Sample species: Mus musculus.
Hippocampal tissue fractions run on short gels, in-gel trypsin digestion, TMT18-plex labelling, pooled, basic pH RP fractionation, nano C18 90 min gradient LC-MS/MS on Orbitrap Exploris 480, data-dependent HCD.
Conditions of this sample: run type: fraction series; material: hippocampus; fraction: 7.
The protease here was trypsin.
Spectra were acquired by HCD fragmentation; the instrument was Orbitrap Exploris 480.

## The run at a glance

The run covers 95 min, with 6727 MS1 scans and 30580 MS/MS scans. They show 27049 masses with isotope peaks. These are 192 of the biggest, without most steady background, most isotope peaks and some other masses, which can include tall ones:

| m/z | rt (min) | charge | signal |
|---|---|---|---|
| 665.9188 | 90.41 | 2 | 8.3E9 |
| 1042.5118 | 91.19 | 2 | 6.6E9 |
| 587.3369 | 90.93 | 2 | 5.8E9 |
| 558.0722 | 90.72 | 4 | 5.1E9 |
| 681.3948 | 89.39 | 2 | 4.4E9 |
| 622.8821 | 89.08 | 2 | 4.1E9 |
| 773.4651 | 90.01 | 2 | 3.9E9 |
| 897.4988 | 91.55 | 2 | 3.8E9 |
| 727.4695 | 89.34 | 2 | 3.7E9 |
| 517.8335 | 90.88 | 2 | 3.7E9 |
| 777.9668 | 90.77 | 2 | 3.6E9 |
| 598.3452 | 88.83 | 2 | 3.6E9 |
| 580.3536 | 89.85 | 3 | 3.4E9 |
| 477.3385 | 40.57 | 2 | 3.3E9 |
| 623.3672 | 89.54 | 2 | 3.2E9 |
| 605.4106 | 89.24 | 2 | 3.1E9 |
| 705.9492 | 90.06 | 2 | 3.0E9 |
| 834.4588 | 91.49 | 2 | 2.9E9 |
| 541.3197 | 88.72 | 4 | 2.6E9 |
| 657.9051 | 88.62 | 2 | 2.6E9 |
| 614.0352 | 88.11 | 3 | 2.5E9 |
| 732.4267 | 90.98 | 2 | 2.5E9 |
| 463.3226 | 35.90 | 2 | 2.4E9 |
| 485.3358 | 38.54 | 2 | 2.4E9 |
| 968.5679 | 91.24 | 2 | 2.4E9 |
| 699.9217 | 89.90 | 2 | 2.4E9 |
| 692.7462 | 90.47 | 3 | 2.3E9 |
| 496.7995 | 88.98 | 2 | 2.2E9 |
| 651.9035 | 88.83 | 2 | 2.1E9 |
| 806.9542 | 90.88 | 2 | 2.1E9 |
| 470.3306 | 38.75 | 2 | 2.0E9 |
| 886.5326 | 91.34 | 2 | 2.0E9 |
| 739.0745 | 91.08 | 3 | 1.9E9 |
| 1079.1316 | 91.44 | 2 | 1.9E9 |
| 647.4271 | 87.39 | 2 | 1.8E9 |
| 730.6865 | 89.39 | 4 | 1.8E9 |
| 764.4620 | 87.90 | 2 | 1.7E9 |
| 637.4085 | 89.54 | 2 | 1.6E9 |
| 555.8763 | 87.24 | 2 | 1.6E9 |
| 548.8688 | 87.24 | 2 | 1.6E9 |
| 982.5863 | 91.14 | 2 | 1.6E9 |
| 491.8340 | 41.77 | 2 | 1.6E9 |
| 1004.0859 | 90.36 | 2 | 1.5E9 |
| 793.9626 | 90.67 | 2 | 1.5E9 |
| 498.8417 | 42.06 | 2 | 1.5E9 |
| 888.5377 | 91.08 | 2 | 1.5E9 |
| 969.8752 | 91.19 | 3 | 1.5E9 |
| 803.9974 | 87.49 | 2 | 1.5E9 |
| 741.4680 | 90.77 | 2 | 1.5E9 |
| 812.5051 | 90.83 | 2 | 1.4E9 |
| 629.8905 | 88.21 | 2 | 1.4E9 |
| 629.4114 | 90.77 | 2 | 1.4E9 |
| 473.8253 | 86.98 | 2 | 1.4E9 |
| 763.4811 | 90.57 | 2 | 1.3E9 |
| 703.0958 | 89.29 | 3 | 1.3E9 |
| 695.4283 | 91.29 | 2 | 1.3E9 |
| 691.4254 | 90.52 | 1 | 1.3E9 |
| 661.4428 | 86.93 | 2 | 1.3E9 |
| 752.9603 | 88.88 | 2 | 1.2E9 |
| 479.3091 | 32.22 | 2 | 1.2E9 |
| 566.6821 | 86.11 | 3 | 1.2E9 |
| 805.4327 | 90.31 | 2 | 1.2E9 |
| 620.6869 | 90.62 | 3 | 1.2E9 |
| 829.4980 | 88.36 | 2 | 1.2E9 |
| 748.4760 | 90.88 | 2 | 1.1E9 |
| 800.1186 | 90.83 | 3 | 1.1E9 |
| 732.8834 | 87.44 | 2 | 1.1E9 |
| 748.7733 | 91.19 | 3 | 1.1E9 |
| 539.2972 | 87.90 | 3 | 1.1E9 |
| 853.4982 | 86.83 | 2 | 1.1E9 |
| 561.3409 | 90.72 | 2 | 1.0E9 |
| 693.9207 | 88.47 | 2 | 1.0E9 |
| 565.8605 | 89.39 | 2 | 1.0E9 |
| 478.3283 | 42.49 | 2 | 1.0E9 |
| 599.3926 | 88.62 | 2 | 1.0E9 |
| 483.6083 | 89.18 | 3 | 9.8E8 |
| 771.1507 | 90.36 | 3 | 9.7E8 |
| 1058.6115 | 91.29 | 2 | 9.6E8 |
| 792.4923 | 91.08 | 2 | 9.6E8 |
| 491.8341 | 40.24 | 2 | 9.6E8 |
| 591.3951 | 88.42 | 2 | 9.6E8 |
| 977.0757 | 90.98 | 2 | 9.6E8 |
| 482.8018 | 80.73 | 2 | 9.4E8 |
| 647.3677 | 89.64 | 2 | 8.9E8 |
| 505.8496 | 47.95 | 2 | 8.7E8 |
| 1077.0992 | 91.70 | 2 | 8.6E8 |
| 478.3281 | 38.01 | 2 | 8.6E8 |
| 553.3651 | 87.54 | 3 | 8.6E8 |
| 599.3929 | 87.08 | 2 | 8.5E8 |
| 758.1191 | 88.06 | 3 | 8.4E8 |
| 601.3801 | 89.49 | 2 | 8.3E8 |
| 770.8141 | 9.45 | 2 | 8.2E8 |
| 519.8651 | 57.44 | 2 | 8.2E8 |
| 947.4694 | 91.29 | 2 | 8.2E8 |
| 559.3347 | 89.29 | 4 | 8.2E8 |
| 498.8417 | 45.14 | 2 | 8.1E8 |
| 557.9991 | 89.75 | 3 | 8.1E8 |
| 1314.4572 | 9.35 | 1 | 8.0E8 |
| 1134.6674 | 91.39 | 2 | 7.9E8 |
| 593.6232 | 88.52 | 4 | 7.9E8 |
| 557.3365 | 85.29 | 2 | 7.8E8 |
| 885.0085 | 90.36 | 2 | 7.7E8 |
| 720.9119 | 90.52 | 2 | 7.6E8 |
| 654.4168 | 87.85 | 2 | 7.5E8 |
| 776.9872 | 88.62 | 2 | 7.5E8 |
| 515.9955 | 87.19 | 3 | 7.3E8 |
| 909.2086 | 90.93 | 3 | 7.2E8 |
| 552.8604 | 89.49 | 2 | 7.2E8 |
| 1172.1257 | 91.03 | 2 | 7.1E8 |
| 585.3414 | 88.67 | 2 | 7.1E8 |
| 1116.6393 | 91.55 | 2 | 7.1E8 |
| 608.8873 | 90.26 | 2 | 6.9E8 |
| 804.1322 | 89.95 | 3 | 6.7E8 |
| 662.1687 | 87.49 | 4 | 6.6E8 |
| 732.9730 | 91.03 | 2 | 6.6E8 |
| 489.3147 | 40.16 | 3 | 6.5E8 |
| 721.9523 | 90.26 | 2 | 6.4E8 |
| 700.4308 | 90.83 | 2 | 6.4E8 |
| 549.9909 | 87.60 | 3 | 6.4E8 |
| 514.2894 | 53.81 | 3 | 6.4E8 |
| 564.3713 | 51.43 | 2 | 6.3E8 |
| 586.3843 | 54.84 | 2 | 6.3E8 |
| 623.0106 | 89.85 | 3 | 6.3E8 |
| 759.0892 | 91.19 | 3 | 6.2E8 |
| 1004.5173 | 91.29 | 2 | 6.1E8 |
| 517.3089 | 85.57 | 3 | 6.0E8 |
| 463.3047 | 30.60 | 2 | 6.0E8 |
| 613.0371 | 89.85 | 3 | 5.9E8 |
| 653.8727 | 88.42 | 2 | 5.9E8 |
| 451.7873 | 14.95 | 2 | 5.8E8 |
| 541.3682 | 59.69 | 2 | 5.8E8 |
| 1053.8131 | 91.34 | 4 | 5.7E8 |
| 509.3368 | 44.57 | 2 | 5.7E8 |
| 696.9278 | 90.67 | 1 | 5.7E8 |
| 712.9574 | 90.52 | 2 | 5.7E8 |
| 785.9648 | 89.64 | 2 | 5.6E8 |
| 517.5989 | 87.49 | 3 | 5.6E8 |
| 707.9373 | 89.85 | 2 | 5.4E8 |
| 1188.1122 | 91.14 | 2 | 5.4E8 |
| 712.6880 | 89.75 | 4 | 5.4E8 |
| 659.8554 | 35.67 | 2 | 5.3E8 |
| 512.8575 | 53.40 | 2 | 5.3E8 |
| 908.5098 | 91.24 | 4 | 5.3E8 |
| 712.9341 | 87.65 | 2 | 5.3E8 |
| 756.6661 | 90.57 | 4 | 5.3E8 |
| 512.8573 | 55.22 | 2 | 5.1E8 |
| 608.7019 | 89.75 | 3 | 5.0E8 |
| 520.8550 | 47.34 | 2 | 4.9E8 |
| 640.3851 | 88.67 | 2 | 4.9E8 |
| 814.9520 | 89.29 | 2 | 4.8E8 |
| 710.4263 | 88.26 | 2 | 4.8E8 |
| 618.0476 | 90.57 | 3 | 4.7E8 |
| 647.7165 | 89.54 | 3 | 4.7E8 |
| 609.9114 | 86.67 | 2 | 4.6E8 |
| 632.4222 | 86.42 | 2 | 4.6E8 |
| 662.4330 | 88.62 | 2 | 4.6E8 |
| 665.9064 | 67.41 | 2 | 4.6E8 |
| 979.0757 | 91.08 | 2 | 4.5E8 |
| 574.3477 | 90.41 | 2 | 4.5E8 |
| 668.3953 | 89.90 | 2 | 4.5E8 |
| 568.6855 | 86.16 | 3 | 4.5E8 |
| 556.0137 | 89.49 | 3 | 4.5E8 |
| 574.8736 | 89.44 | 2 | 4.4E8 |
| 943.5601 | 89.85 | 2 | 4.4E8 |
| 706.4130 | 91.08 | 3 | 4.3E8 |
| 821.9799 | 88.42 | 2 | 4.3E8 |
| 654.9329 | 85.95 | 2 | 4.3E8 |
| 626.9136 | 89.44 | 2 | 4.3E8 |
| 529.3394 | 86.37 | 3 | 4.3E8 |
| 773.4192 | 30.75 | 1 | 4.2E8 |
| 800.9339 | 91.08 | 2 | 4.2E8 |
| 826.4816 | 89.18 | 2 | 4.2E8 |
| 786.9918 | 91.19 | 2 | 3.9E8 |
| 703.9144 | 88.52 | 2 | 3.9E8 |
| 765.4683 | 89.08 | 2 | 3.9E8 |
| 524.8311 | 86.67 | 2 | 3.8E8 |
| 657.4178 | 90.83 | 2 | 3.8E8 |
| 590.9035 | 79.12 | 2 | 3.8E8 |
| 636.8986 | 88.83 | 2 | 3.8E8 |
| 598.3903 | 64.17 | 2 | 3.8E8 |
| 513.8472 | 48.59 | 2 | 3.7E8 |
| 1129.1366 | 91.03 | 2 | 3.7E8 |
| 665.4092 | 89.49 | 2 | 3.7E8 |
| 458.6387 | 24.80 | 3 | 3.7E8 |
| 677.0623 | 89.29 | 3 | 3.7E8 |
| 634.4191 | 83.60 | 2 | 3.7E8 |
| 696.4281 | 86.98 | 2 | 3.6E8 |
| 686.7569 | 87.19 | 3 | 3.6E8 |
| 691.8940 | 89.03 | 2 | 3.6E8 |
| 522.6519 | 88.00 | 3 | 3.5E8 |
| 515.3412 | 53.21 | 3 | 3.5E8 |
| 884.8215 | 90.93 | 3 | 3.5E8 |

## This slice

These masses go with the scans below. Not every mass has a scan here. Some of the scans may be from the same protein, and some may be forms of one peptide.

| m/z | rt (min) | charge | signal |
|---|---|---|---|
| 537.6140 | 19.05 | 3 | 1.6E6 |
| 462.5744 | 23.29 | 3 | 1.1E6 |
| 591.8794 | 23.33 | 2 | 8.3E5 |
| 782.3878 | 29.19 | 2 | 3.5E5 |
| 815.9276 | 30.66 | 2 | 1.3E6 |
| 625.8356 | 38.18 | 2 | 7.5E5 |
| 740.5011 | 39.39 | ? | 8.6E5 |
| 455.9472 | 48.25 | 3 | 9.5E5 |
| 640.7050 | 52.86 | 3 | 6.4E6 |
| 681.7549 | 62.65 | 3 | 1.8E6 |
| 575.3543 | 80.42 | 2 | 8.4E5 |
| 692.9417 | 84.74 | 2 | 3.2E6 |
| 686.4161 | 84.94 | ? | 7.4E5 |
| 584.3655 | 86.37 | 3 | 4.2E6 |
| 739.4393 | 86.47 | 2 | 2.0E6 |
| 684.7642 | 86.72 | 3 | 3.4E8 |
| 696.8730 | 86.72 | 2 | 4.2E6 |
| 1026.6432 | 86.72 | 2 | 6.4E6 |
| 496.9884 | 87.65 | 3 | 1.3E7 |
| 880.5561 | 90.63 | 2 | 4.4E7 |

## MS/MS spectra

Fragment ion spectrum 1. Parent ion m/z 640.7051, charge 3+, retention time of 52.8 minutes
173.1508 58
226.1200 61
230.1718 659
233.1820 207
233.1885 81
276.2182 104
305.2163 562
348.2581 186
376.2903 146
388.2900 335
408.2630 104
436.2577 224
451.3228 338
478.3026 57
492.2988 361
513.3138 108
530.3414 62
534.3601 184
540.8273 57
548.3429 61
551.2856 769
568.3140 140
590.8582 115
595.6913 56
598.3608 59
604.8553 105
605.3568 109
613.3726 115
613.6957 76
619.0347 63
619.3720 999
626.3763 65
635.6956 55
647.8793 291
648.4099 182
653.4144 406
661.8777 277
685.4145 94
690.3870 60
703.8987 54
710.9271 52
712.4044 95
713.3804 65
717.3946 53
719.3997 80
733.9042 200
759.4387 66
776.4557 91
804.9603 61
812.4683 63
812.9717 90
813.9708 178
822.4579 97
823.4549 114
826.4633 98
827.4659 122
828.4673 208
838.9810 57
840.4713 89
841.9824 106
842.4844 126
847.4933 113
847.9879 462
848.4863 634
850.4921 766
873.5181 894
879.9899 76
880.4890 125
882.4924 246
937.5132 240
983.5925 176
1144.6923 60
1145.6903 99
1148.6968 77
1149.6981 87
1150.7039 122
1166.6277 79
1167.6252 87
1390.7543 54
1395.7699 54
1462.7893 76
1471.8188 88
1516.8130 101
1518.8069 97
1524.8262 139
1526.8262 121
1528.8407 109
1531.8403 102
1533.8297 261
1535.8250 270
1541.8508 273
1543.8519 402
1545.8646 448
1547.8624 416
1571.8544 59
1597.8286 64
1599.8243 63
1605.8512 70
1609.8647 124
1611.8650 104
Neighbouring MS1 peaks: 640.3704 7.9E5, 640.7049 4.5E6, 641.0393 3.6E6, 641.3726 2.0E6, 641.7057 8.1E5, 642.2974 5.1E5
Ions assigned: 451.3228 is y1 +K(tmtpro), 598.3608 is y2 +M(ox), 712.4044 is y3 +N, 937.5132 is y5 +PQ, 685.4145 is y6(2+) +K(tmtpro), 436.2577 is b1 +(tmtpro)-M, 551.2856 is b2 +D, 983.5925 is b3 +K(tmtpro), 492.2988 is b3(2+), 540.8273 is b4(2+) +P, 604.8553 is b5(2+) +Q, 661.8777 is b6(2+) +N, 534.3601 is y2-64, 822.4579 is y4-18, 873.5181 is y5-64, 653.4144 is y6-64(2+), 408.2630 is a1, 619.3720 is parent-64(3+), 305.2163 is intact tag, 605.3568 is b5(2+) M+1
Rank 1: (tmtpro)-MDK(tmtpro)PQNM(ox)K(tmtpro) (prob. 0.99)
Source protein: Calcium-dependent secretion activator 1 (Cadps, Q80TJ1)

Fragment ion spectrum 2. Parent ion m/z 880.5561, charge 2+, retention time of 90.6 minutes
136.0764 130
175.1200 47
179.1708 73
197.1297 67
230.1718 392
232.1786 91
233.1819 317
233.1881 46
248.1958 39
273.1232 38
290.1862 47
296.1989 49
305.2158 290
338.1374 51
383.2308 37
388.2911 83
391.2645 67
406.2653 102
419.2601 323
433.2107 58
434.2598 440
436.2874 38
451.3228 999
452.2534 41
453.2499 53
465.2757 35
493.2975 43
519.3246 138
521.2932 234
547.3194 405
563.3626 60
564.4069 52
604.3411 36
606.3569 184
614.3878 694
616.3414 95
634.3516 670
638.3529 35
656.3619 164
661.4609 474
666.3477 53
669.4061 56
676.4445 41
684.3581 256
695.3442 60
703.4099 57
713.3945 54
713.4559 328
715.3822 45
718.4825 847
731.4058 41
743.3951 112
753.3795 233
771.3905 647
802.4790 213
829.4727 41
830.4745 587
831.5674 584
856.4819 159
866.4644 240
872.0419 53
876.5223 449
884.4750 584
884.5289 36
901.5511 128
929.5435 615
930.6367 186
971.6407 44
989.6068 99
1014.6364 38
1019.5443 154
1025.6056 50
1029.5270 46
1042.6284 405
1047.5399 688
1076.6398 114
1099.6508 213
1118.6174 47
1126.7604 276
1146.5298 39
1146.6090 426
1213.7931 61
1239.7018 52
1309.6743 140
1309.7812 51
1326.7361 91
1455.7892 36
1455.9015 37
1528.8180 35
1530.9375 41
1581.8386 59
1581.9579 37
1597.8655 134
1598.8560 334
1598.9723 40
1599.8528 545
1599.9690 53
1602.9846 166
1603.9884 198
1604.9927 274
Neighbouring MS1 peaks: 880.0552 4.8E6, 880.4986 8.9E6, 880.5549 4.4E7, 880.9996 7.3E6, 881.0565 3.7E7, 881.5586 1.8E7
Ions assigned: 451.3228 is y1 +K(tmtpro), 564.4069 is y2 +I, 661.4609 is y3 +P, 718.4825 is y4 +G, 831.5674 is y5 +L, 930.6367 is y6 +V, 1126.7604 is y8 +PV, 1213.7931 is y9 +S, 419.2601 is b1 +(tmtpro)-N, 547.3194 is b2 +Q, 634.3516 is b3 +S, 731.4058 is b4 +P, 830.4745 is b5 +V, 929.5435 is b6 +V, 1042.6284 is b7 +L, 1099.6508 is b8 +G, 1309.7812 is b10 +PI, 616.3414 is b3-18, 713.3945 is b4-18, 1025.6056 is b7-17, 391.2645 is a1, 519.3246 is a2, 606.3569 is a3, 703.4099 is a4, 802.4790 is a5, 901.5511 is a6, 1014.6364 is a7, 872.0419 is parent-17(2+), 296.1989 is int(PVV), 383.2308 is int(SPVV), 563.3626 is int(PVVLGP), 305.2158 is intact tag
Rank 1: (tmtpro)-NQSPVVLGPIK(tmtpro) (prob. 0.99)
Source protein: Microtubule-associated protein 6 (Map6, Q7TSJ2)

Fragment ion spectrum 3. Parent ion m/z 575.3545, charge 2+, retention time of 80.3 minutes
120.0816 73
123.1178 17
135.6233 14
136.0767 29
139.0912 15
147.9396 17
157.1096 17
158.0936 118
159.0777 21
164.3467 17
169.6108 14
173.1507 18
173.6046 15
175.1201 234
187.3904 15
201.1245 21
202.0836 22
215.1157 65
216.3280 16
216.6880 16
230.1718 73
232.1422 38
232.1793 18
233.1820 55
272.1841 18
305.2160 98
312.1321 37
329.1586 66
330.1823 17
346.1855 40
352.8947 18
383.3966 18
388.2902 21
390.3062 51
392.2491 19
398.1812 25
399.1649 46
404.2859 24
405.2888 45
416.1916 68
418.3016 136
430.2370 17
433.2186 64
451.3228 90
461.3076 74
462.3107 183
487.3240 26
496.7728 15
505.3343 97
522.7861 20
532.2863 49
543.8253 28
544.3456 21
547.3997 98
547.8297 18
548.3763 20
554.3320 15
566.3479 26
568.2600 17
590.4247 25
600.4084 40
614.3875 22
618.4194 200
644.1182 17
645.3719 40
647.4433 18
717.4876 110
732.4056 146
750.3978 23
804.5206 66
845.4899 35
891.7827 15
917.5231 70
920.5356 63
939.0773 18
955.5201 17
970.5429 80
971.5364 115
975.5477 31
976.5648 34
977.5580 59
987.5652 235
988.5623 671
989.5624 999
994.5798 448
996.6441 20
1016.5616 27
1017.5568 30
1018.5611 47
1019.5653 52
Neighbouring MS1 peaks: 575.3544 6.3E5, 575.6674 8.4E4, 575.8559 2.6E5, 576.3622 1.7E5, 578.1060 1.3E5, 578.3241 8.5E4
Ions assigned: 175.1201 is y1 +R, 232.1422 is y2 +G, 346.1855 is y3 +N, 433.2186 is y4 +S, 532.2863 is y5 +V, 645.3719 is y6 +L, 732.4056 is y7 +S, 418.3016 is b1 +(tmtpro)-L, 505.3343 is b2 +S, 618.4194 is b3 +L, 717.4876 is b4 +V, 804.5206 is b5 +S, 157.1096 is y1-18, 158.0936 is y1-17, 215.1157 is y2-17, 329.1586 is y3-17, 416.1916 is y4-17, 487.3240 is b2-18, 600.4084 is b3-18, 390.3062 is a1, 590.4247 is a3, 566.3479 is parent-18(2+), 305.2160 is intact tag
Rank 1: (tmtpro)-LSLVSNGR (prob. 0.99)
Source protein: NMDA receptor synaptonuclear signaling and neuronal migration factor (Nsmf, Q99NF2)

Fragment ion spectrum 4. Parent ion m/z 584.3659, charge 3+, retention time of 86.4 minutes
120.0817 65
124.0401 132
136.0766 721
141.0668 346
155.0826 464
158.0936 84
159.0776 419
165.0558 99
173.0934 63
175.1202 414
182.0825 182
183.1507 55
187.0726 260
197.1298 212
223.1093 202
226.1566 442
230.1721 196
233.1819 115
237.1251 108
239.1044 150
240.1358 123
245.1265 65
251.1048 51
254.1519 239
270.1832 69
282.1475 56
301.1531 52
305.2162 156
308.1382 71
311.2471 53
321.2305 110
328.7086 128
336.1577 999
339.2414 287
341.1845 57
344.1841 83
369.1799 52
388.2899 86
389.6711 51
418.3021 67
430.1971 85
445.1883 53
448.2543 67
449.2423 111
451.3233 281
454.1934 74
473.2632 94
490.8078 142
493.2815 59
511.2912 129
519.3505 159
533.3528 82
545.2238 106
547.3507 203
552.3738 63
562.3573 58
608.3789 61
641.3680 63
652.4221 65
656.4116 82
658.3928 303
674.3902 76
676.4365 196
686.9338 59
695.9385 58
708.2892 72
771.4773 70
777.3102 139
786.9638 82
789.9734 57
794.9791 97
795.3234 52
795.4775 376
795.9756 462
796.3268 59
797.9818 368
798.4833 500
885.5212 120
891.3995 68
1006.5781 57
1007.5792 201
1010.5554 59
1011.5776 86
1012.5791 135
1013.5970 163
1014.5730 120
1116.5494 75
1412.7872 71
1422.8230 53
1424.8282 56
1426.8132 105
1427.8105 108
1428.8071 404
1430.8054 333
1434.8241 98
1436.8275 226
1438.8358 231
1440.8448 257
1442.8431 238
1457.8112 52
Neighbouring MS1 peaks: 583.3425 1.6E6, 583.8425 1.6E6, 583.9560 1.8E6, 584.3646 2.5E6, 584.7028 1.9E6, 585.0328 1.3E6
Ions assigned: 175.1202 is y1 +R, 448.2543 is y4 +SVS, 658.3928 is y6 +PL, 771.4773 is y7 +L, 885.5212 is y8 +N, 1014.5730 is y9 +E, 490.8078 is b3(2+) +(tmtpro)-K(tmtpro)EN, 547.3507 is b4(2+) +L, 652.4221 is b6(2+) +PL, 695.9385 is b7(2+) +S, 158.0936 is y1-17, 245.1265 is y2-17, 641.3680 is y6-17, 686.9338 is b7-18(2+), 305.2162 is intact tag
Rank 1: (tmtpro)-K(tmtpro)ENLPLSVSR (prob. 0.90)
Source protein: Mitochondrial calcium uniporter regulator 1 (Mcur1, Q9CXD6)

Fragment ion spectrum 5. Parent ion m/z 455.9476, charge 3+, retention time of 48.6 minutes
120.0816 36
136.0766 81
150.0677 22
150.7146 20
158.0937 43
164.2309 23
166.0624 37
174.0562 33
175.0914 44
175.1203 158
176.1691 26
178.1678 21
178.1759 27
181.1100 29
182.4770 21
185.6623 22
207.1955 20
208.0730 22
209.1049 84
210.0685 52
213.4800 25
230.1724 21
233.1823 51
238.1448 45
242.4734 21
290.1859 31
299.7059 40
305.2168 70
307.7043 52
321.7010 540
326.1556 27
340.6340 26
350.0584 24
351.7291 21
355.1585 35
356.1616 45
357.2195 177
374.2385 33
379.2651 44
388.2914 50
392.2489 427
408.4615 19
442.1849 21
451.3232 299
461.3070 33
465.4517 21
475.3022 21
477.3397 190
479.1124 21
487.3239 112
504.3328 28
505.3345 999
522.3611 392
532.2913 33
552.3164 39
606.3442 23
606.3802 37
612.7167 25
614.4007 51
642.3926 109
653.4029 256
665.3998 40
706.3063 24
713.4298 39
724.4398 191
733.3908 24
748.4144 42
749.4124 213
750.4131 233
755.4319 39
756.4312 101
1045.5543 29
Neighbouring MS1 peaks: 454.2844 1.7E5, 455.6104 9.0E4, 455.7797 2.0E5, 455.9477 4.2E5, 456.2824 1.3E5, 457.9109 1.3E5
Ions assigned: 451.3232 is y1 +K(tmtpro), 522.3611 is y2 +A, 653.4029 is y3 +M, 724.4398 is y4 +A, 392.2489 is b1 +(tmtpro)-S, 505.3345 is b2 +I, 642.3926 is b3 +H, 321.7010 is b3(2+), 713.4298 is b4 +A, 357.2195 is b4(2+), 487.3239 is b2-18, 477.3397 is a2, 614.4007 is a3, 181.1100 is int(HA-28), 209.1049 is int(HA), 305.2168 is intact tag
Rank 1: (tmtpro)-SIHAMAK(tmtpro) (prob. 0.98)
Source protein: Protein polybromo-1 (Pbrm1, Q8BSQ9)

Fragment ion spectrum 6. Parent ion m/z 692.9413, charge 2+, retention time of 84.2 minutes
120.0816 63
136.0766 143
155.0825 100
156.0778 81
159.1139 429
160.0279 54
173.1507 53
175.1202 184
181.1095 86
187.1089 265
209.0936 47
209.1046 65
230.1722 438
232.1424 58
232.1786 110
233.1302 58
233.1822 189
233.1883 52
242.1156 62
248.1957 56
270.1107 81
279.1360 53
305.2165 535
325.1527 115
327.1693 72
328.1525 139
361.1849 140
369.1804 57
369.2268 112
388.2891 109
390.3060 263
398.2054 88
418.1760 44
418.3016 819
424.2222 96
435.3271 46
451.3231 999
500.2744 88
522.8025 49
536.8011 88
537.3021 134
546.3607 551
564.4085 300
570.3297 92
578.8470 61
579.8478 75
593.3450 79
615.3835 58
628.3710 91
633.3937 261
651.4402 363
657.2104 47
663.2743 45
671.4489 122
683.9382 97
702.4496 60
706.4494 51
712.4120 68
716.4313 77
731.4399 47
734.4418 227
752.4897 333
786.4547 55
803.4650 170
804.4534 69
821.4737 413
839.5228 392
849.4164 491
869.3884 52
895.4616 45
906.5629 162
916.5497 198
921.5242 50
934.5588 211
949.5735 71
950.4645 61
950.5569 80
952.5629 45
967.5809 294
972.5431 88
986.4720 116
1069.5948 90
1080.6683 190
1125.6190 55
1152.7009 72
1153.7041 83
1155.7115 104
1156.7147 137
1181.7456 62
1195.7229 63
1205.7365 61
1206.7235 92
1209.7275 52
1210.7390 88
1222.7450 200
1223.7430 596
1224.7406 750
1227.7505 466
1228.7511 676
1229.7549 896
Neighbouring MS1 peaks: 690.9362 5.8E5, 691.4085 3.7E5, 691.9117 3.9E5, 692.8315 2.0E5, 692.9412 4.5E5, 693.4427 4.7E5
Ions assigned: 451.3231 is y1 +K(tmtpro), 564.4085 is y2 +I, 651.4402 is y3 +S, 752.4897 is y4 +T, 839.5228 is y5 +S, 967.5809 is y6 +Q, 418.3016 is b1 +(tmtpro)-L, 546.3607 is b2 +Q, 633.3937 is b3 +S, 734.4418 is b4 +T, 821.4737 is b5 +S, 934.5588 is b6 +I, 949.5735 is y6-18, 950.5569 is y6-17, 615.3835 is b3-18, 716.4313 is b4-18, 803.4650 is b5-18, 804.4534 is b5-17, 916.5497 is b6-18, 390.3060 is a1, 706.4494 is a4, 906.5629 is a6, 683.9382 is parent-18(2+), 305.2165 is intact tag
Rank 1: (tmtpro)-LQSTSIK(tmtpro) (prob. 0.35); else (tmtpro)-LQSTSLK(tmtpro) (prob. 0.30); else (tmtpro)-IQSTSIK(tmtpro) (prob. 0.30)
Mass alone cannot separate the I and L versions.
Source protein: Phosphorylase b kinase regulatory subunit alpha, liver isoform (Phka2, Q8BWJ3) (or a close relative)

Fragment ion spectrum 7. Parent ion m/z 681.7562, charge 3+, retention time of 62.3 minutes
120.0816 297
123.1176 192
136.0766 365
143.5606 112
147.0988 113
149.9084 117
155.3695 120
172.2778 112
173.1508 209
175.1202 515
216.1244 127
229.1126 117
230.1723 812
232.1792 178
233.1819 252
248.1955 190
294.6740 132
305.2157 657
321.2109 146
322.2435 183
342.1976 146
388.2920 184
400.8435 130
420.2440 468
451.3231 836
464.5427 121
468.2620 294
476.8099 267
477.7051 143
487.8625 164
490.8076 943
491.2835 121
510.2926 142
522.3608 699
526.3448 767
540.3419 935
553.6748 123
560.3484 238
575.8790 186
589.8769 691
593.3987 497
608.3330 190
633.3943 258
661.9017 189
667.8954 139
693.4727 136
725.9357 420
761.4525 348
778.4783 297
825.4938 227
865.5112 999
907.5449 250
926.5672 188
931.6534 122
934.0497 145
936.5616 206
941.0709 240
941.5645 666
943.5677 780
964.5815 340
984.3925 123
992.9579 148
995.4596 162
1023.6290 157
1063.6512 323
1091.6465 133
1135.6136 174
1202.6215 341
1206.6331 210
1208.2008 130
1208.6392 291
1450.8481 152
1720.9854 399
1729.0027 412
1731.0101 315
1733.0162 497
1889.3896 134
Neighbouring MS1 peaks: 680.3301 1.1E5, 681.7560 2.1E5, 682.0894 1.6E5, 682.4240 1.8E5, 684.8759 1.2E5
Ions assigned: 451.3231 is y1 +K(tmtpro), 522.3608 is y2 +A, 593.3987 is y3 +A, 778.4783 is y5 +GQ, 865.5112 is y6 +S, 964.5815 is y7 +V, 1063.6512 is y8 +V, 420.2440 is b1 +(tmtpro)-D, 490.8076 is b3(2+) +K(tmtpro)Q, 540.3419 is b4(2+) +V, 589.8769 is b5(2+) +V, 633.3943 is b6(2+) +S, 661.9017 is b7(2+) +G, 1450.8481 is b8 +Q, 725.9357 is b8(2+), 761.4525 is b9(2+) +A, 305.2157 is intact tag
Rank 1: (tmtpro)-DK(tmtpro)QVVSGQAAK(tmtpro) (prob. 0.99)
Source protein: Microtubule-associated protein 6 (Map6, Q7TSJ2)

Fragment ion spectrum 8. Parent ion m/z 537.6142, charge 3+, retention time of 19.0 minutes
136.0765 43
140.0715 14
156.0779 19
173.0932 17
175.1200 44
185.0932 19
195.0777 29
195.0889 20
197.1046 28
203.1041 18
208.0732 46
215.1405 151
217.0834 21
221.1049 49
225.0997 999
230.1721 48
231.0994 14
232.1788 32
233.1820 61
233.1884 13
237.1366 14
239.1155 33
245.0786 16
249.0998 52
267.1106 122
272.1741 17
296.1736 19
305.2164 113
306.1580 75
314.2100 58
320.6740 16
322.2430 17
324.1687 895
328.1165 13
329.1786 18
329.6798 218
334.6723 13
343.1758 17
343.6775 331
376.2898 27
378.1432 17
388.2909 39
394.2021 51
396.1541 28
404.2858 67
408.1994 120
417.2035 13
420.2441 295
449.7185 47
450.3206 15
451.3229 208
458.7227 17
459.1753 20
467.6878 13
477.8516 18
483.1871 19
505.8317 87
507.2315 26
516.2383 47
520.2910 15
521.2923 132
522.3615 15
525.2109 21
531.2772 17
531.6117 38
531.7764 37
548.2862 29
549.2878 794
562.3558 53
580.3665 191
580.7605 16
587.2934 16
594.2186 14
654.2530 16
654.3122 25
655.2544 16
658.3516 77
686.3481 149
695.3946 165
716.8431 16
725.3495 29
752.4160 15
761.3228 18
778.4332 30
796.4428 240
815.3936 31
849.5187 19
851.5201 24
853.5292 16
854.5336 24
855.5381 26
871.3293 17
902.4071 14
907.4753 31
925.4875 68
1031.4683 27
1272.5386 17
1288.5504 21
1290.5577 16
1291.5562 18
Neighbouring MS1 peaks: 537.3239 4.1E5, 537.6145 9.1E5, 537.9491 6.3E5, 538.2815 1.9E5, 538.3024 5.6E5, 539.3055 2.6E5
Ions assigned: 451.3229 is y1 +K(tmtpro), 580.3665 is y2 +E, 695.3946 is y3 +D, 796.4428 is y4 +T, 925.4875 is y5 +E, 531.7764 is y6(2+) +H, 420.2441 is b1 +(tmtpro)-D, 549.2878 is b2 +E, 686.3481 is b3 +H, 343.6775 is b3(2+), 815.3936 is b4 +E, 408.1994 is b4(2+), 458.7227 is b5(2+) +T, 1031.4683 is b6 +D, 516.2383 is b6(2+), 580.7605 is b7(2+) +E, 562.3558 is y2-18, 778.4332 is y4-18, 907.4753 is y5-18, 587.2934 is y7-18(2+), 531.2772 is b2-18, 334.6723 is b3-18(2+), 449.7185 is b5-18(2+), 507.2315 is b6-18(2+), 521.2923 is a2, 658.3516 is a3, 531.6117 is parent-18(3+), 203.1041 is int(ET-28), 217.0834 is int(TD), 231.0994 is int(ET), 239.1155 is int(EH-28), 245.0786 is int(DE), 249.0998 is int(EH-18), 267.1106 is int(EH), 378.1432 is int(EHE-18), 396.1541 is int(EHE), 483.1871 is int(HETD), 305.2164 is intact tag
Rank 1: (tmtpro)-DEHETDEK(tmtpro) (prob. 0.99)
Source protein: U2 snRNP-associated SURP motif-containing protein (U2surp, Q6NV83)

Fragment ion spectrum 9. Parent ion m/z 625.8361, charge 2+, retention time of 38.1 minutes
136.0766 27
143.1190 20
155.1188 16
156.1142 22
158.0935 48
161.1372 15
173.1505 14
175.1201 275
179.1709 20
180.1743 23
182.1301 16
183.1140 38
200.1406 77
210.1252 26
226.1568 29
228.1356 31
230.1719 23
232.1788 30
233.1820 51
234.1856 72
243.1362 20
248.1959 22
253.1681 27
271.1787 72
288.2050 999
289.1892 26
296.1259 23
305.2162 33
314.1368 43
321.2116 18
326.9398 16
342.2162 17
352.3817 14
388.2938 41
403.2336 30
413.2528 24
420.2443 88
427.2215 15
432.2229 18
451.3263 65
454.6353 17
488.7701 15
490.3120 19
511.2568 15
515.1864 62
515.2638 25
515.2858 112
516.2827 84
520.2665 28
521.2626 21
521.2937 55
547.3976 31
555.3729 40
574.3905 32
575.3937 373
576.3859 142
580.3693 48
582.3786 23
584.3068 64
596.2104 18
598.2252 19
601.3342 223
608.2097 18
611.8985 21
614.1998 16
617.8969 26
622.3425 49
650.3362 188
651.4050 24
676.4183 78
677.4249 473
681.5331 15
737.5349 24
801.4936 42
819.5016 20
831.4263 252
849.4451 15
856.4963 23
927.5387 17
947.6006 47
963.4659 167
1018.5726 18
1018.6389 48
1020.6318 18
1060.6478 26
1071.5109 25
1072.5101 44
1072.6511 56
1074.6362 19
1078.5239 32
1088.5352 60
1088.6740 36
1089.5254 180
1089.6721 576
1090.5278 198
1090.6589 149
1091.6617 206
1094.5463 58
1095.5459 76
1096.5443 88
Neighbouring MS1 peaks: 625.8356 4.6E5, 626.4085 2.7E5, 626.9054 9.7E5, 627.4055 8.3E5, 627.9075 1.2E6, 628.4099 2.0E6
Ions assigned: 175.1201 is y1 +R, 288.2050 is y2 +L, 403.2336 is y3 +D, 601.3342 is y5 +PT, 831.4263 is y7 +TE, 420.2443 is b1 +(tmtpro)-D, 521.2937 is b2 +T, 650.3362 is b3 +E, 963.4659 is b6 +PTD, 158.0935 is y1-17, 271.1787 is y2-17, 584.3068 is y5-17, 622.3425 is a3, 296.1259 is int(PTD-18), 314.1368 is int(PTD), 427.2215 is int(PTDL), 305.2162 is intact tag
Rank 1: (tmtpro)-DTEPTDLR (prob. 0.65)
Source protein: WD repeat-containing protein 19 (Wdr19, Q3UGF1), if the peptide is right

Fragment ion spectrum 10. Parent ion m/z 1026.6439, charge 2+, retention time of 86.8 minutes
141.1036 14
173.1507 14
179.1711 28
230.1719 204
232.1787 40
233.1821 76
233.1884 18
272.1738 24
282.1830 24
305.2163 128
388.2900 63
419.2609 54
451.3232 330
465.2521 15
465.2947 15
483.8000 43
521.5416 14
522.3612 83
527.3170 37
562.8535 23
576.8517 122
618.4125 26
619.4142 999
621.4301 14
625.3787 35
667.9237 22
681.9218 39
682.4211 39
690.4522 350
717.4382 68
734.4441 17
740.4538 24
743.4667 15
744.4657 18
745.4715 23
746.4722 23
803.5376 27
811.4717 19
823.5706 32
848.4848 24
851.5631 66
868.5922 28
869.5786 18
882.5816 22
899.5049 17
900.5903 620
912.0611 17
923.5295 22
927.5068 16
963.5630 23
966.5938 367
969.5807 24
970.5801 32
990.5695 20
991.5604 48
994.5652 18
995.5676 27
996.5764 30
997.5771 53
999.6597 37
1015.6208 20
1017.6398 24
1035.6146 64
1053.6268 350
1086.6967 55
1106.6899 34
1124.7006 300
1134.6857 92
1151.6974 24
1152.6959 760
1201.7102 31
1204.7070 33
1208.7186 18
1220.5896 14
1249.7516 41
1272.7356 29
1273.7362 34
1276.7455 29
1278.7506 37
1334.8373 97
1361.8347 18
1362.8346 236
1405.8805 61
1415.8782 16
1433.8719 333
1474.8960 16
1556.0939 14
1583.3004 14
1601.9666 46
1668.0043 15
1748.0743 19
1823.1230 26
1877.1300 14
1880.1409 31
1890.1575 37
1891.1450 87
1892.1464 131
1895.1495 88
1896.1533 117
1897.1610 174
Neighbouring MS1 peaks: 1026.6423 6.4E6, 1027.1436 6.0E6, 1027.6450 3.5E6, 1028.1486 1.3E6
Ions assigned: 451.3232 is y1 +K(tmtpro), 522.3612 is y2 +A, 619.4142 is y3 +P, 690.4522 is y4 +A, 803.5376 is y5 +L, 900.5903 is y6 +P, 999.6597 is y7 +V, 1086.6967 is y8 +S, 1201.7102 is y9 +D, 419.2609 is b1 +(tmtpro)-N, 851.5631 is b2 +K(tmtpro), 966.5938 is b3 +D, 1053.6268 is b4 +S, 1152.6959 is b5 +V, 576.8517 is b5(2+), 1249.7516 is b6 +P, 625.3787 is b6(2+), 1362.8346 is b7 +L, 681.9218 is b7(2+), 1433.8719 is b8 +A, 717.4382 is b8(2+), 1601.9666 is b10 +PA, 1035.6146 is b4-18, 1134.6857 is b5-18, 823.5706 is a2, 1124.7006 is a5, 1334.8373 is a7, 1405.8805 is a8, 1017.6398 is parent-18(2+), 282.1830 is int(PLA), 734.4441 is int(K(tmtpro)DSV), 305.2163 is intact tag, 682.4211 is b7(2+) M+1
Rank 1: (tmtpro)-NK(tmtpro)DSVPLAPAK(tmtpro) (prob. 0.99)
Source protein: Microtubule-associated protein 6 (Map6, Q7TSJ2)

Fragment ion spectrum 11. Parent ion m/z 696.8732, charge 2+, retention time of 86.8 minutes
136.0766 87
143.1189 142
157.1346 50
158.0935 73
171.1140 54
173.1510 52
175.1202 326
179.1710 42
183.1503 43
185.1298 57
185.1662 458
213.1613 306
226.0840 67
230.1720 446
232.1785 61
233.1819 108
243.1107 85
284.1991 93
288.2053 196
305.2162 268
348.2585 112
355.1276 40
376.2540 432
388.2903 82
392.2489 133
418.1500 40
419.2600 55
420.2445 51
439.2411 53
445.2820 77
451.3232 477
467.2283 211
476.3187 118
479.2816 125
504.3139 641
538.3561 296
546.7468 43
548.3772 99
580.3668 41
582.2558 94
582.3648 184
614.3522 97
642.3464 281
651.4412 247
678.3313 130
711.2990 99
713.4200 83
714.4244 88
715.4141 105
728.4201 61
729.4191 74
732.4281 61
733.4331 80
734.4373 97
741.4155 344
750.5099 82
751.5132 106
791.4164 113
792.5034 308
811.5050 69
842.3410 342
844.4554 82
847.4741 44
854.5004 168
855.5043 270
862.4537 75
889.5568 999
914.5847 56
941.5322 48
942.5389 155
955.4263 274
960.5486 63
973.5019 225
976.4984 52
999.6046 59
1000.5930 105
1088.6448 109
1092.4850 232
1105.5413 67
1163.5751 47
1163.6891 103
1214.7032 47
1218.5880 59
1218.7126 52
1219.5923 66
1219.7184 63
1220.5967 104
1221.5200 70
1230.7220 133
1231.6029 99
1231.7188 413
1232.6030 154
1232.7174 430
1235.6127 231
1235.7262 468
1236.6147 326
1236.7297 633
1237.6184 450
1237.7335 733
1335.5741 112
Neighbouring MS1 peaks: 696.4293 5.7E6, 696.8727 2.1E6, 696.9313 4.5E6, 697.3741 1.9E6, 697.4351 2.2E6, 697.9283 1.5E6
Ions assigned: 175.1202 is y1 +R, 288.2053 is y2 +L, 715.4141 is y6, 844.4554 is y7 +E, 973.5019 is y8 +E, 420.2445 is b1 +(tmtpro)-D, 678.3313 is b3 +EE, 791.4164 is b4 +L, 862.4537 is b5 +A, 976.4984 is b6 +N, 1105.5413 is b7 +E, 158.0935 is y1-17, 392.2489 is a1, 305.2162 is intact tag
Rank 1: (tmtpro)-DEELANELR (prob. 0.90)
Source protein: Zinc fingers and homeoboxes protein 3 (Zhx3, Q8C0Q2)
Apparently also in the isolation window: (tmtpro)-SSYVLSK(tmtpro), 2+, precursor 696.43. Ions: 451.3232 is y1, 479.2816 is b2, 538.3561 is y2, 642.3464 is b3, 651.4412 is y3, 741.4155 is b4, 750.5099 is y4, 854.5004 is b5, 941.5322 is b6

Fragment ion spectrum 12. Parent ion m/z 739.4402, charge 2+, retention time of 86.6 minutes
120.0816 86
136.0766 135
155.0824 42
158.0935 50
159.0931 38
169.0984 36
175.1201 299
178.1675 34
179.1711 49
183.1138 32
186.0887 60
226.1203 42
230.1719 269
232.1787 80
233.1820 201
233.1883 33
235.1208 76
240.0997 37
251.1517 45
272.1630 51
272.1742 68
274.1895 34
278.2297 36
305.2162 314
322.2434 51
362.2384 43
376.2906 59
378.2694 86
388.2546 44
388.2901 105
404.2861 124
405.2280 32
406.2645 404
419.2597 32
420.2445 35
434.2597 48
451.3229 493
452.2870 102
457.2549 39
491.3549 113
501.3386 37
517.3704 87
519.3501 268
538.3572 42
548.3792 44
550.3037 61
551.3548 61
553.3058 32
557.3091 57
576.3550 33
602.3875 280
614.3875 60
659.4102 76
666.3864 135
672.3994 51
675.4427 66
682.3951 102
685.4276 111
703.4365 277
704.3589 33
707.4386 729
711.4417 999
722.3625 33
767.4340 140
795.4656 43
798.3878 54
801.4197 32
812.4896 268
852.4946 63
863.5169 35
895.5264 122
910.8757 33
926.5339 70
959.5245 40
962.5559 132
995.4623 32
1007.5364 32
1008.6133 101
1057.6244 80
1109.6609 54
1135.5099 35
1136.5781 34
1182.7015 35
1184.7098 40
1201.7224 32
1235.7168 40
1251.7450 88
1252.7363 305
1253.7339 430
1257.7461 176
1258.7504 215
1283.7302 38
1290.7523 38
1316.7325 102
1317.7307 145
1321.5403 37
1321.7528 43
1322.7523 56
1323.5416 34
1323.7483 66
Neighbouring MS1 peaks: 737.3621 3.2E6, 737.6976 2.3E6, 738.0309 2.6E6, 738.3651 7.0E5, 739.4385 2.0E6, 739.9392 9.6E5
Ions assigned: 451.3229 is y1 +K(tmtpro), 614.3875 is y2 +Y, 711.4417 is y3 +P, 812.4896 is y4 +T, 959.5245 is y5 +M(ox), 406.2645 is b1 +(tmtpro)-T, 519.3501 is b2 +L, 666.3864 is b3 +M(ox), 767.4340 is b4 +T, 795.4656 is y4-17, 895.5264 is y5-64, 1008.6133 is y6-64, 501.3386 is b2-18, 602.3875 is b3-64, 703.4365 is b4-64, 378.2694 is a1, 491.3549 is a2, 707.4386 is parent-64(2+), 136.0766 is immonium Y, 305.2162 is intact tag
Rank 1: (tmtpro)-TLM(ox)TPYK(tmtpro) (prob. 0.99)
Source protein: NMDA receptor synaptonuclear signaling and neuronal migration factor (Nsmf, Q99NF2)

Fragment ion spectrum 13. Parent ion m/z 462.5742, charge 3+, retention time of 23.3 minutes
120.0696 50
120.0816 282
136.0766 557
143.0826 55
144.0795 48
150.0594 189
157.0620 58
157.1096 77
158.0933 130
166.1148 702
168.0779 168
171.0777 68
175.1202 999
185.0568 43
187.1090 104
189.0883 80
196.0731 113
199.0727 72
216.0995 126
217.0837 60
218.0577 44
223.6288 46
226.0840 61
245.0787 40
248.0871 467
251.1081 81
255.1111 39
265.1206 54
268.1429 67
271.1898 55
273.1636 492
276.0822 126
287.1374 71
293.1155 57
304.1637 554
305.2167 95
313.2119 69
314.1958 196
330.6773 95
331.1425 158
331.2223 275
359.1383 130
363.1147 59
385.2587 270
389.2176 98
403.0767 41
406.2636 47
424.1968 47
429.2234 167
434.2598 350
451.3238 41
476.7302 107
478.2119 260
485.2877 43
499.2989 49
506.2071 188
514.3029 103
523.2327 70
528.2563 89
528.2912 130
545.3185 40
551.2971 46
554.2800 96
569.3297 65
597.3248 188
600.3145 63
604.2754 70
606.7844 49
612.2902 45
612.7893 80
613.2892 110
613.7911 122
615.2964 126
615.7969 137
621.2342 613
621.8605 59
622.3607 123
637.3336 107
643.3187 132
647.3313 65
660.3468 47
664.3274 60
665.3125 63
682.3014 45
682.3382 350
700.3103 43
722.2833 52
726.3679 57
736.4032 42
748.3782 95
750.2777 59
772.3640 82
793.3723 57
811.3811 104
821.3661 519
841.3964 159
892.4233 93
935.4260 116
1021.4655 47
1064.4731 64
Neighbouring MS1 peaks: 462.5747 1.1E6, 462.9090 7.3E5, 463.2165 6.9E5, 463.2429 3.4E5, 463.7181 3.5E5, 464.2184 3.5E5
Ions assigned: 175.1202 is y1 +R, 331.2223 is y2 +R, 166.1148 is y2(2+), 223.6288 is y3(2+) +D, 545.3185 is y4 +V, 273.1636 is y4(2+), 660.3468 is y5 +D, 330.6773 is y5(2+), 476.7302 is y7(2+) +YE, 434.2598 is b1 +(tmtpro)-E, 597.3248 is b2 +Y, 726.3679 is b3 +E, 841.3964 is b4 +D, 157.1096 is y1-18, 158.0933 is y1-17, 313.2119 is y2-18, 314.1958 is y2-17, 429.2234 is y3-17, 528.2912 is y4-17, 643.3187 is y5-17, 772.3640 is y6-17, 935.4260 is y7-17, 406.2636 is a1, 569.3297 is a2, 136.0766 is immonium Y, 305.2167 is intact tag
Rank 1: (tmtpro)-EYEDVDRR (prob. 0.99)
Source protein: Phospholipid-transporting ATPase IF (Atp11b, Q6DFW5)

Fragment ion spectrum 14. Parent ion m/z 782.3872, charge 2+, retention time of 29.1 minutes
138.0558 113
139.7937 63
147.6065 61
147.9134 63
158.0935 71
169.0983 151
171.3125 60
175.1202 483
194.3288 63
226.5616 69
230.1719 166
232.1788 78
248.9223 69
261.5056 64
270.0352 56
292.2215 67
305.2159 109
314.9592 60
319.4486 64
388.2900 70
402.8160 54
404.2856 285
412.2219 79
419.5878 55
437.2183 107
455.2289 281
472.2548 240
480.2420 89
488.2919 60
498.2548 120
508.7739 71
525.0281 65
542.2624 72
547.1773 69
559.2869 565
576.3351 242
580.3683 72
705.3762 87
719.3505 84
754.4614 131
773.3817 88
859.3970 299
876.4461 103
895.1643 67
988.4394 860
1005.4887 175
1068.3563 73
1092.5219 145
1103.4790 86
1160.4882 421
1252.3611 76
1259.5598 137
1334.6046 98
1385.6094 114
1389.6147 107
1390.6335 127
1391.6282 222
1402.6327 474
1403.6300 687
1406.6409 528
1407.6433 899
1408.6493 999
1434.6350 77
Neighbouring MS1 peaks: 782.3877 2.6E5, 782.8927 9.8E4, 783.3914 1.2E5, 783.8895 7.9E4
Ions assigned: 175.1202 is y1 +R, 472.2548 is y4 +PAE, 559.2869 is y5 +S, 859.3970 is y8 +GNE, 988.4394 is y9 +E, 1160.4882 is y11 +GD, 404.2856 is b1 +(tmtpro)-V, 576.3351 is b3 +GD, 705.3762 is b4 +E, 876.4461 is b6 +GN, 1005.4887 is b7 +E, 1092.5219 is b8 +S, 158.0935 is y1-17, 455.2289 is y4-17, 542.2624 is y5-17, 773.3817 is parent-18(2+), 305.2159 is intact tag
Rank 1: (tmtpro)-VGDEGNESPAER (prob. 0.99)
Source protein: F-box only protein 9 (Fbxo9, Q8BK06)

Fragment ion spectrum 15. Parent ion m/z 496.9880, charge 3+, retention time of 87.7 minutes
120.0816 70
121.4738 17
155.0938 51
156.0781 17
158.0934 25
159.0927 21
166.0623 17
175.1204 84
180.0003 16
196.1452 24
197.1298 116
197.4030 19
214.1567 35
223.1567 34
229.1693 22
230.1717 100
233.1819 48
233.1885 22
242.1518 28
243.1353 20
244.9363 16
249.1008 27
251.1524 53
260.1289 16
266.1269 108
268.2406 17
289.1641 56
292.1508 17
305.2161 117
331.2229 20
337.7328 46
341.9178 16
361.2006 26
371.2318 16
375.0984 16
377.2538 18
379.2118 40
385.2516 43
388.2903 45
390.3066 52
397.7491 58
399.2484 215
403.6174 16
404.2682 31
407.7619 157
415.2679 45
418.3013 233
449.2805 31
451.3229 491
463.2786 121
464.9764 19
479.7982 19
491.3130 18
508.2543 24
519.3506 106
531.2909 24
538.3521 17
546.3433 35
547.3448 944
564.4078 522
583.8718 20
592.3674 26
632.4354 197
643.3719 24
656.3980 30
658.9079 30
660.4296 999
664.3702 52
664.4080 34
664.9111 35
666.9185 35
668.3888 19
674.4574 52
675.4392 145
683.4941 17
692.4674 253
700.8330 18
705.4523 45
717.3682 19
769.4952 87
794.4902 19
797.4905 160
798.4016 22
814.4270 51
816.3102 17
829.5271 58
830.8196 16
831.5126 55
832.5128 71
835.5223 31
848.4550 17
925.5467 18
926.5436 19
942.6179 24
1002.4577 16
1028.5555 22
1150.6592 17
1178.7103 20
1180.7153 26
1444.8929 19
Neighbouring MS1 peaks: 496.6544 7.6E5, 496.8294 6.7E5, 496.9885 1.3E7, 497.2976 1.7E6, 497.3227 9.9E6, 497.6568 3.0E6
Ions assigned: 451.3229 is y1 +K(tmtpro), 564.4078 is y2 +L, 692.4674 is y3 +Q, 829.5271 is y4 +H, 415.2679 is y4(2+), 942.6179 is y5 +L, 418.3013 is b1 +(tmtpro)-L, 547.3448 is b2 +E, 660.4296 is b3 +L, 797.4905 is b4 +H, 399.2484 is b4(2+), 925.5467 is b5 +Q, 463.2786 is b5(2+), 674.4574 is y3-18, 675.4392 is y3-17, 390.3066 is a1, 519.3506 is a2, 632.4354 is a3, 769.4952 is a4, 491.3130 is parent-17(3+), 214.1567 is int(QL-28), 223.1567 is int(LH-28), 242.1518 is int(QL), 243.1353 is int(EL), 251.1524 is int(LH), 266.1269 is int(HQ), 379.2118 is int(LHQ), 508.2543 is int(ELHQ), 305.2161 is intact tag, 926.5436 is b5 M+1
Rank 1: (tmtpro)-LELHQLK(tmtpro) (prob. 0.98)
Source protein: Mitochondrial calcium uniporter regulator 1 (Mcur1, Q9CXD6)

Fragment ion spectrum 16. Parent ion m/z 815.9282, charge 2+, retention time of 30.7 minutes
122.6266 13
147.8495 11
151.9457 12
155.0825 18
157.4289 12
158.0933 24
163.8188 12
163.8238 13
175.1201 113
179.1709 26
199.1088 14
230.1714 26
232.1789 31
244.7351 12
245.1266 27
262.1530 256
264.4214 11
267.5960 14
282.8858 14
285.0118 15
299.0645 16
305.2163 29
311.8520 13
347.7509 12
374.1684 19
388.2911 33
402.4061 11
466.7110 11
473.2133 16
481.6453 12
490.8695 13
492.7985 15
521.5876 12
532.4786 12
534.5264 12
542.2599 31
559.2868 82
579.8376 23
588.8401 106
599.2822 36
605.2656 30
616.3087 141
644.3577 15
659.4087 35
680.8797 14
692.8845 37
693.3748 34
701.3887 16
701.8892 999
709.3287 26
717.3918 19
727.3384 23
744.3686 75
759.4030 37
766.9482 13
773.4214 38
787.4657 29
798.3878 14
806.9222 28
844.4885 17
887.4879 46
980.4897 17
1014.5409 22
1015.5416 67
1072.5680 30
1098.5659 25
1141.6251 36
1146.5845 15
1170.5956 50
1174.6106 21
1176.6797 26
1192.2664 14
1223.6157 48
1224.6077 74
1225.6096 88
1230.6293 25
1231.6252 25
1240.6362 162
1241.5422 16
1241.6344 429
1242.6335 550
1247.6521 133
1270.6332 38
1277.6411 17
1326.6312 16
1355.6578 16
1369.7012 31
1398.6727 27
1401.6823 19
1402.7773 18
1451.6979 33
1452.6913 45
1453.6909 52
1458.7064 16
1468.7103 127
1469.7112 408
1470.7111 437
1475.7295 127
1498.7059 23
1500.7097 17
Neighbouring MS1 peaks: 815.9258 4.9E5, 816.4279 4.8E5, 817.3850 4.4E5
Ions assigned: 175.1201 is y1 +R, 262.1530 is y2 +S, 559.2868 is y5 +PAE, 616.3087 is y6 +G, 744.3686 is y7 +Q, 1176.6797 is y8 +K(tmtpro), 588.8401 is y8(2+), 1402.7773 is y10 +PE, 701.8892 is y10(2+), 759.4030 is y11(2+) +D, 887.4879 is b5, 1015.5416 is b6 +Q, 1072.5680 is b7 +G, 1369.7012 is b10 +PAE, 158.0933 is y1-17, 245.1266 is y2-17, 374.1684 is y3-17, 542.2599 is y5-17, 599.2822 is y6-17, 727.3384 is y7-17, 579.8376 is y8-18(2+), 644.3577 is y9-18(2+), 692.8845 is y10-18(2+), 693.3748 is y10-17(2+), 806.9222 is parent-18(2+), 155.0825 is int(GP), 659.4087 is int(PEK(tmtpro)), 787.4657 is int(PEK(tmtpro)Q), 844.4885 is int(PEK(tmtpro)QG), 305.2163 is intact tag
Rank 1: (ac)-ADPEK(tmtpro)QGPAESR (prob. 0.99)
Source protein: Nucleosome assembly protein 1-like 5 (Nap1l5, Q9JJF0)

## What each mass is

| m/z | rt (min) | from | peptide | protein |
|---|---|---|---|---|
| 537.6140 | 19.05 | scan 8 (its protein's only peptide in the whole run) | (tmtpro)-DEHETDEK(tmtpro) | U2surp (rests on one peptide) |
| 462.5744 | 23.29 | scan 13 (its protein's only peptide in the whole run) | (tmtpro)-EYEDVDRR | Atp11b (rests on one peptide) |
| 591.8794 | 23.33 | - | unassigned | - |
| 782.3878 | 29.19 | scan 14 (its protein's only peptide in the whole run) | (tmtpro)-VGDEGNESPAER | Fbxo9 (rests on one peptide) |
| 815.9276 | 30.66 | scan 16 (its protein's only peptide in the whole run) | (ac)-ADPEK(tmtpro)QGPAESR | Nap1l5 (rests on one peptide) |
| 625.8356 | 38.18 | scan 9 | (tmtpro)-DTEPTDLR (uncertain) | Wdr19, if the peptide is right |
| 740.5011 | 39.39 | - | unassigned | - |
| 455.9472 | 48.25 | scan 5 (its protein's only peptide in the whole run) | (tmtpro)-SIHAMAK(tmtpro) | Pbrm1 (rests on one peptide) |
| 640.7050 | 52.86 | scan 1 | (tmtpro)-MDK(tmtpro)PQNM(ox)K(tmtpro) | Cadps |
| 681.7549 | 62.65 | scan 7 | (tmtpro)-DK(tmtpro)QVVSGQAAK(tmtpro) | Map6 |
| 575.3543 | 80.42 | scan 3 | (tmtpro)-LSLVSNGR | Nsmf |
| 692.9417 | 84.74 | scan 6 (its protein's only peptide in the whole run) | (tmtpro)-LQSTSIK(tmtpro) (I or L uncertain) | Phka2 (or a close relative) (rests on one peptide) |
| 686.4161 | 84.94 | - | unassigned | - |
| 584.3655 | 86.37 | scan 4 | (tmtpro)-K(tmtpro)ENLPLSVSR | Mcur1 |
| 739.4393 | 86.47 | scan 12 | (tmtpro)-TLM(ox)TPYK(tmtpro) | Nsmf |
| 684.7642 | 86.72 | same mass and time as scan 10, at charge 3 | (tmtpro)-NK(tmtpro)DSVPLAPAK(tmtpro) | Map6 |
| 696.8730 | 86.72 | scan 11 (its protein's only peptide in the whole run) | (tmtpro)-DEELANELR | Zhx3 (rests on one peptide) |
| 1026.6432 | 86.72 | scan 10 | (tmtpro)-NK(tmtpro)DSVPLAPAK(tmtpro) | Map6 |
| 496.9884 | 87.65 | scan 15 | (tmtpro)-LELHQLK(tmtpro) | Mcur1 |
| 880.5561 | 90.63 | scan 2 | (tmtpro)-NQSPVVLGPIK(tmtpro) | Map6 |

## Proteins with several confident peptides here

- Scans 2, 7 and 10: 3 peptides of Microtubule-associated protein 6 (Map6, Q7TSJ2). These scans cover residues 528-538, 674-684 and 830-840 of its 906 residues.
- Scans 3 and 12: 2 peptides of NMDA receptor synaptonuclear signaling and neuronal migration factor (Nsmf, Q99NF2). These scans cover residues 71-78 and 482-488 of its 532 residues.
- Scans 4 and 15: 2 peptides of Mitochondrial calcium uniporter regulator 1 (Mcur1, Q9CXD6). These scans cover residues 134-143 and 232-238 of its 340 residues.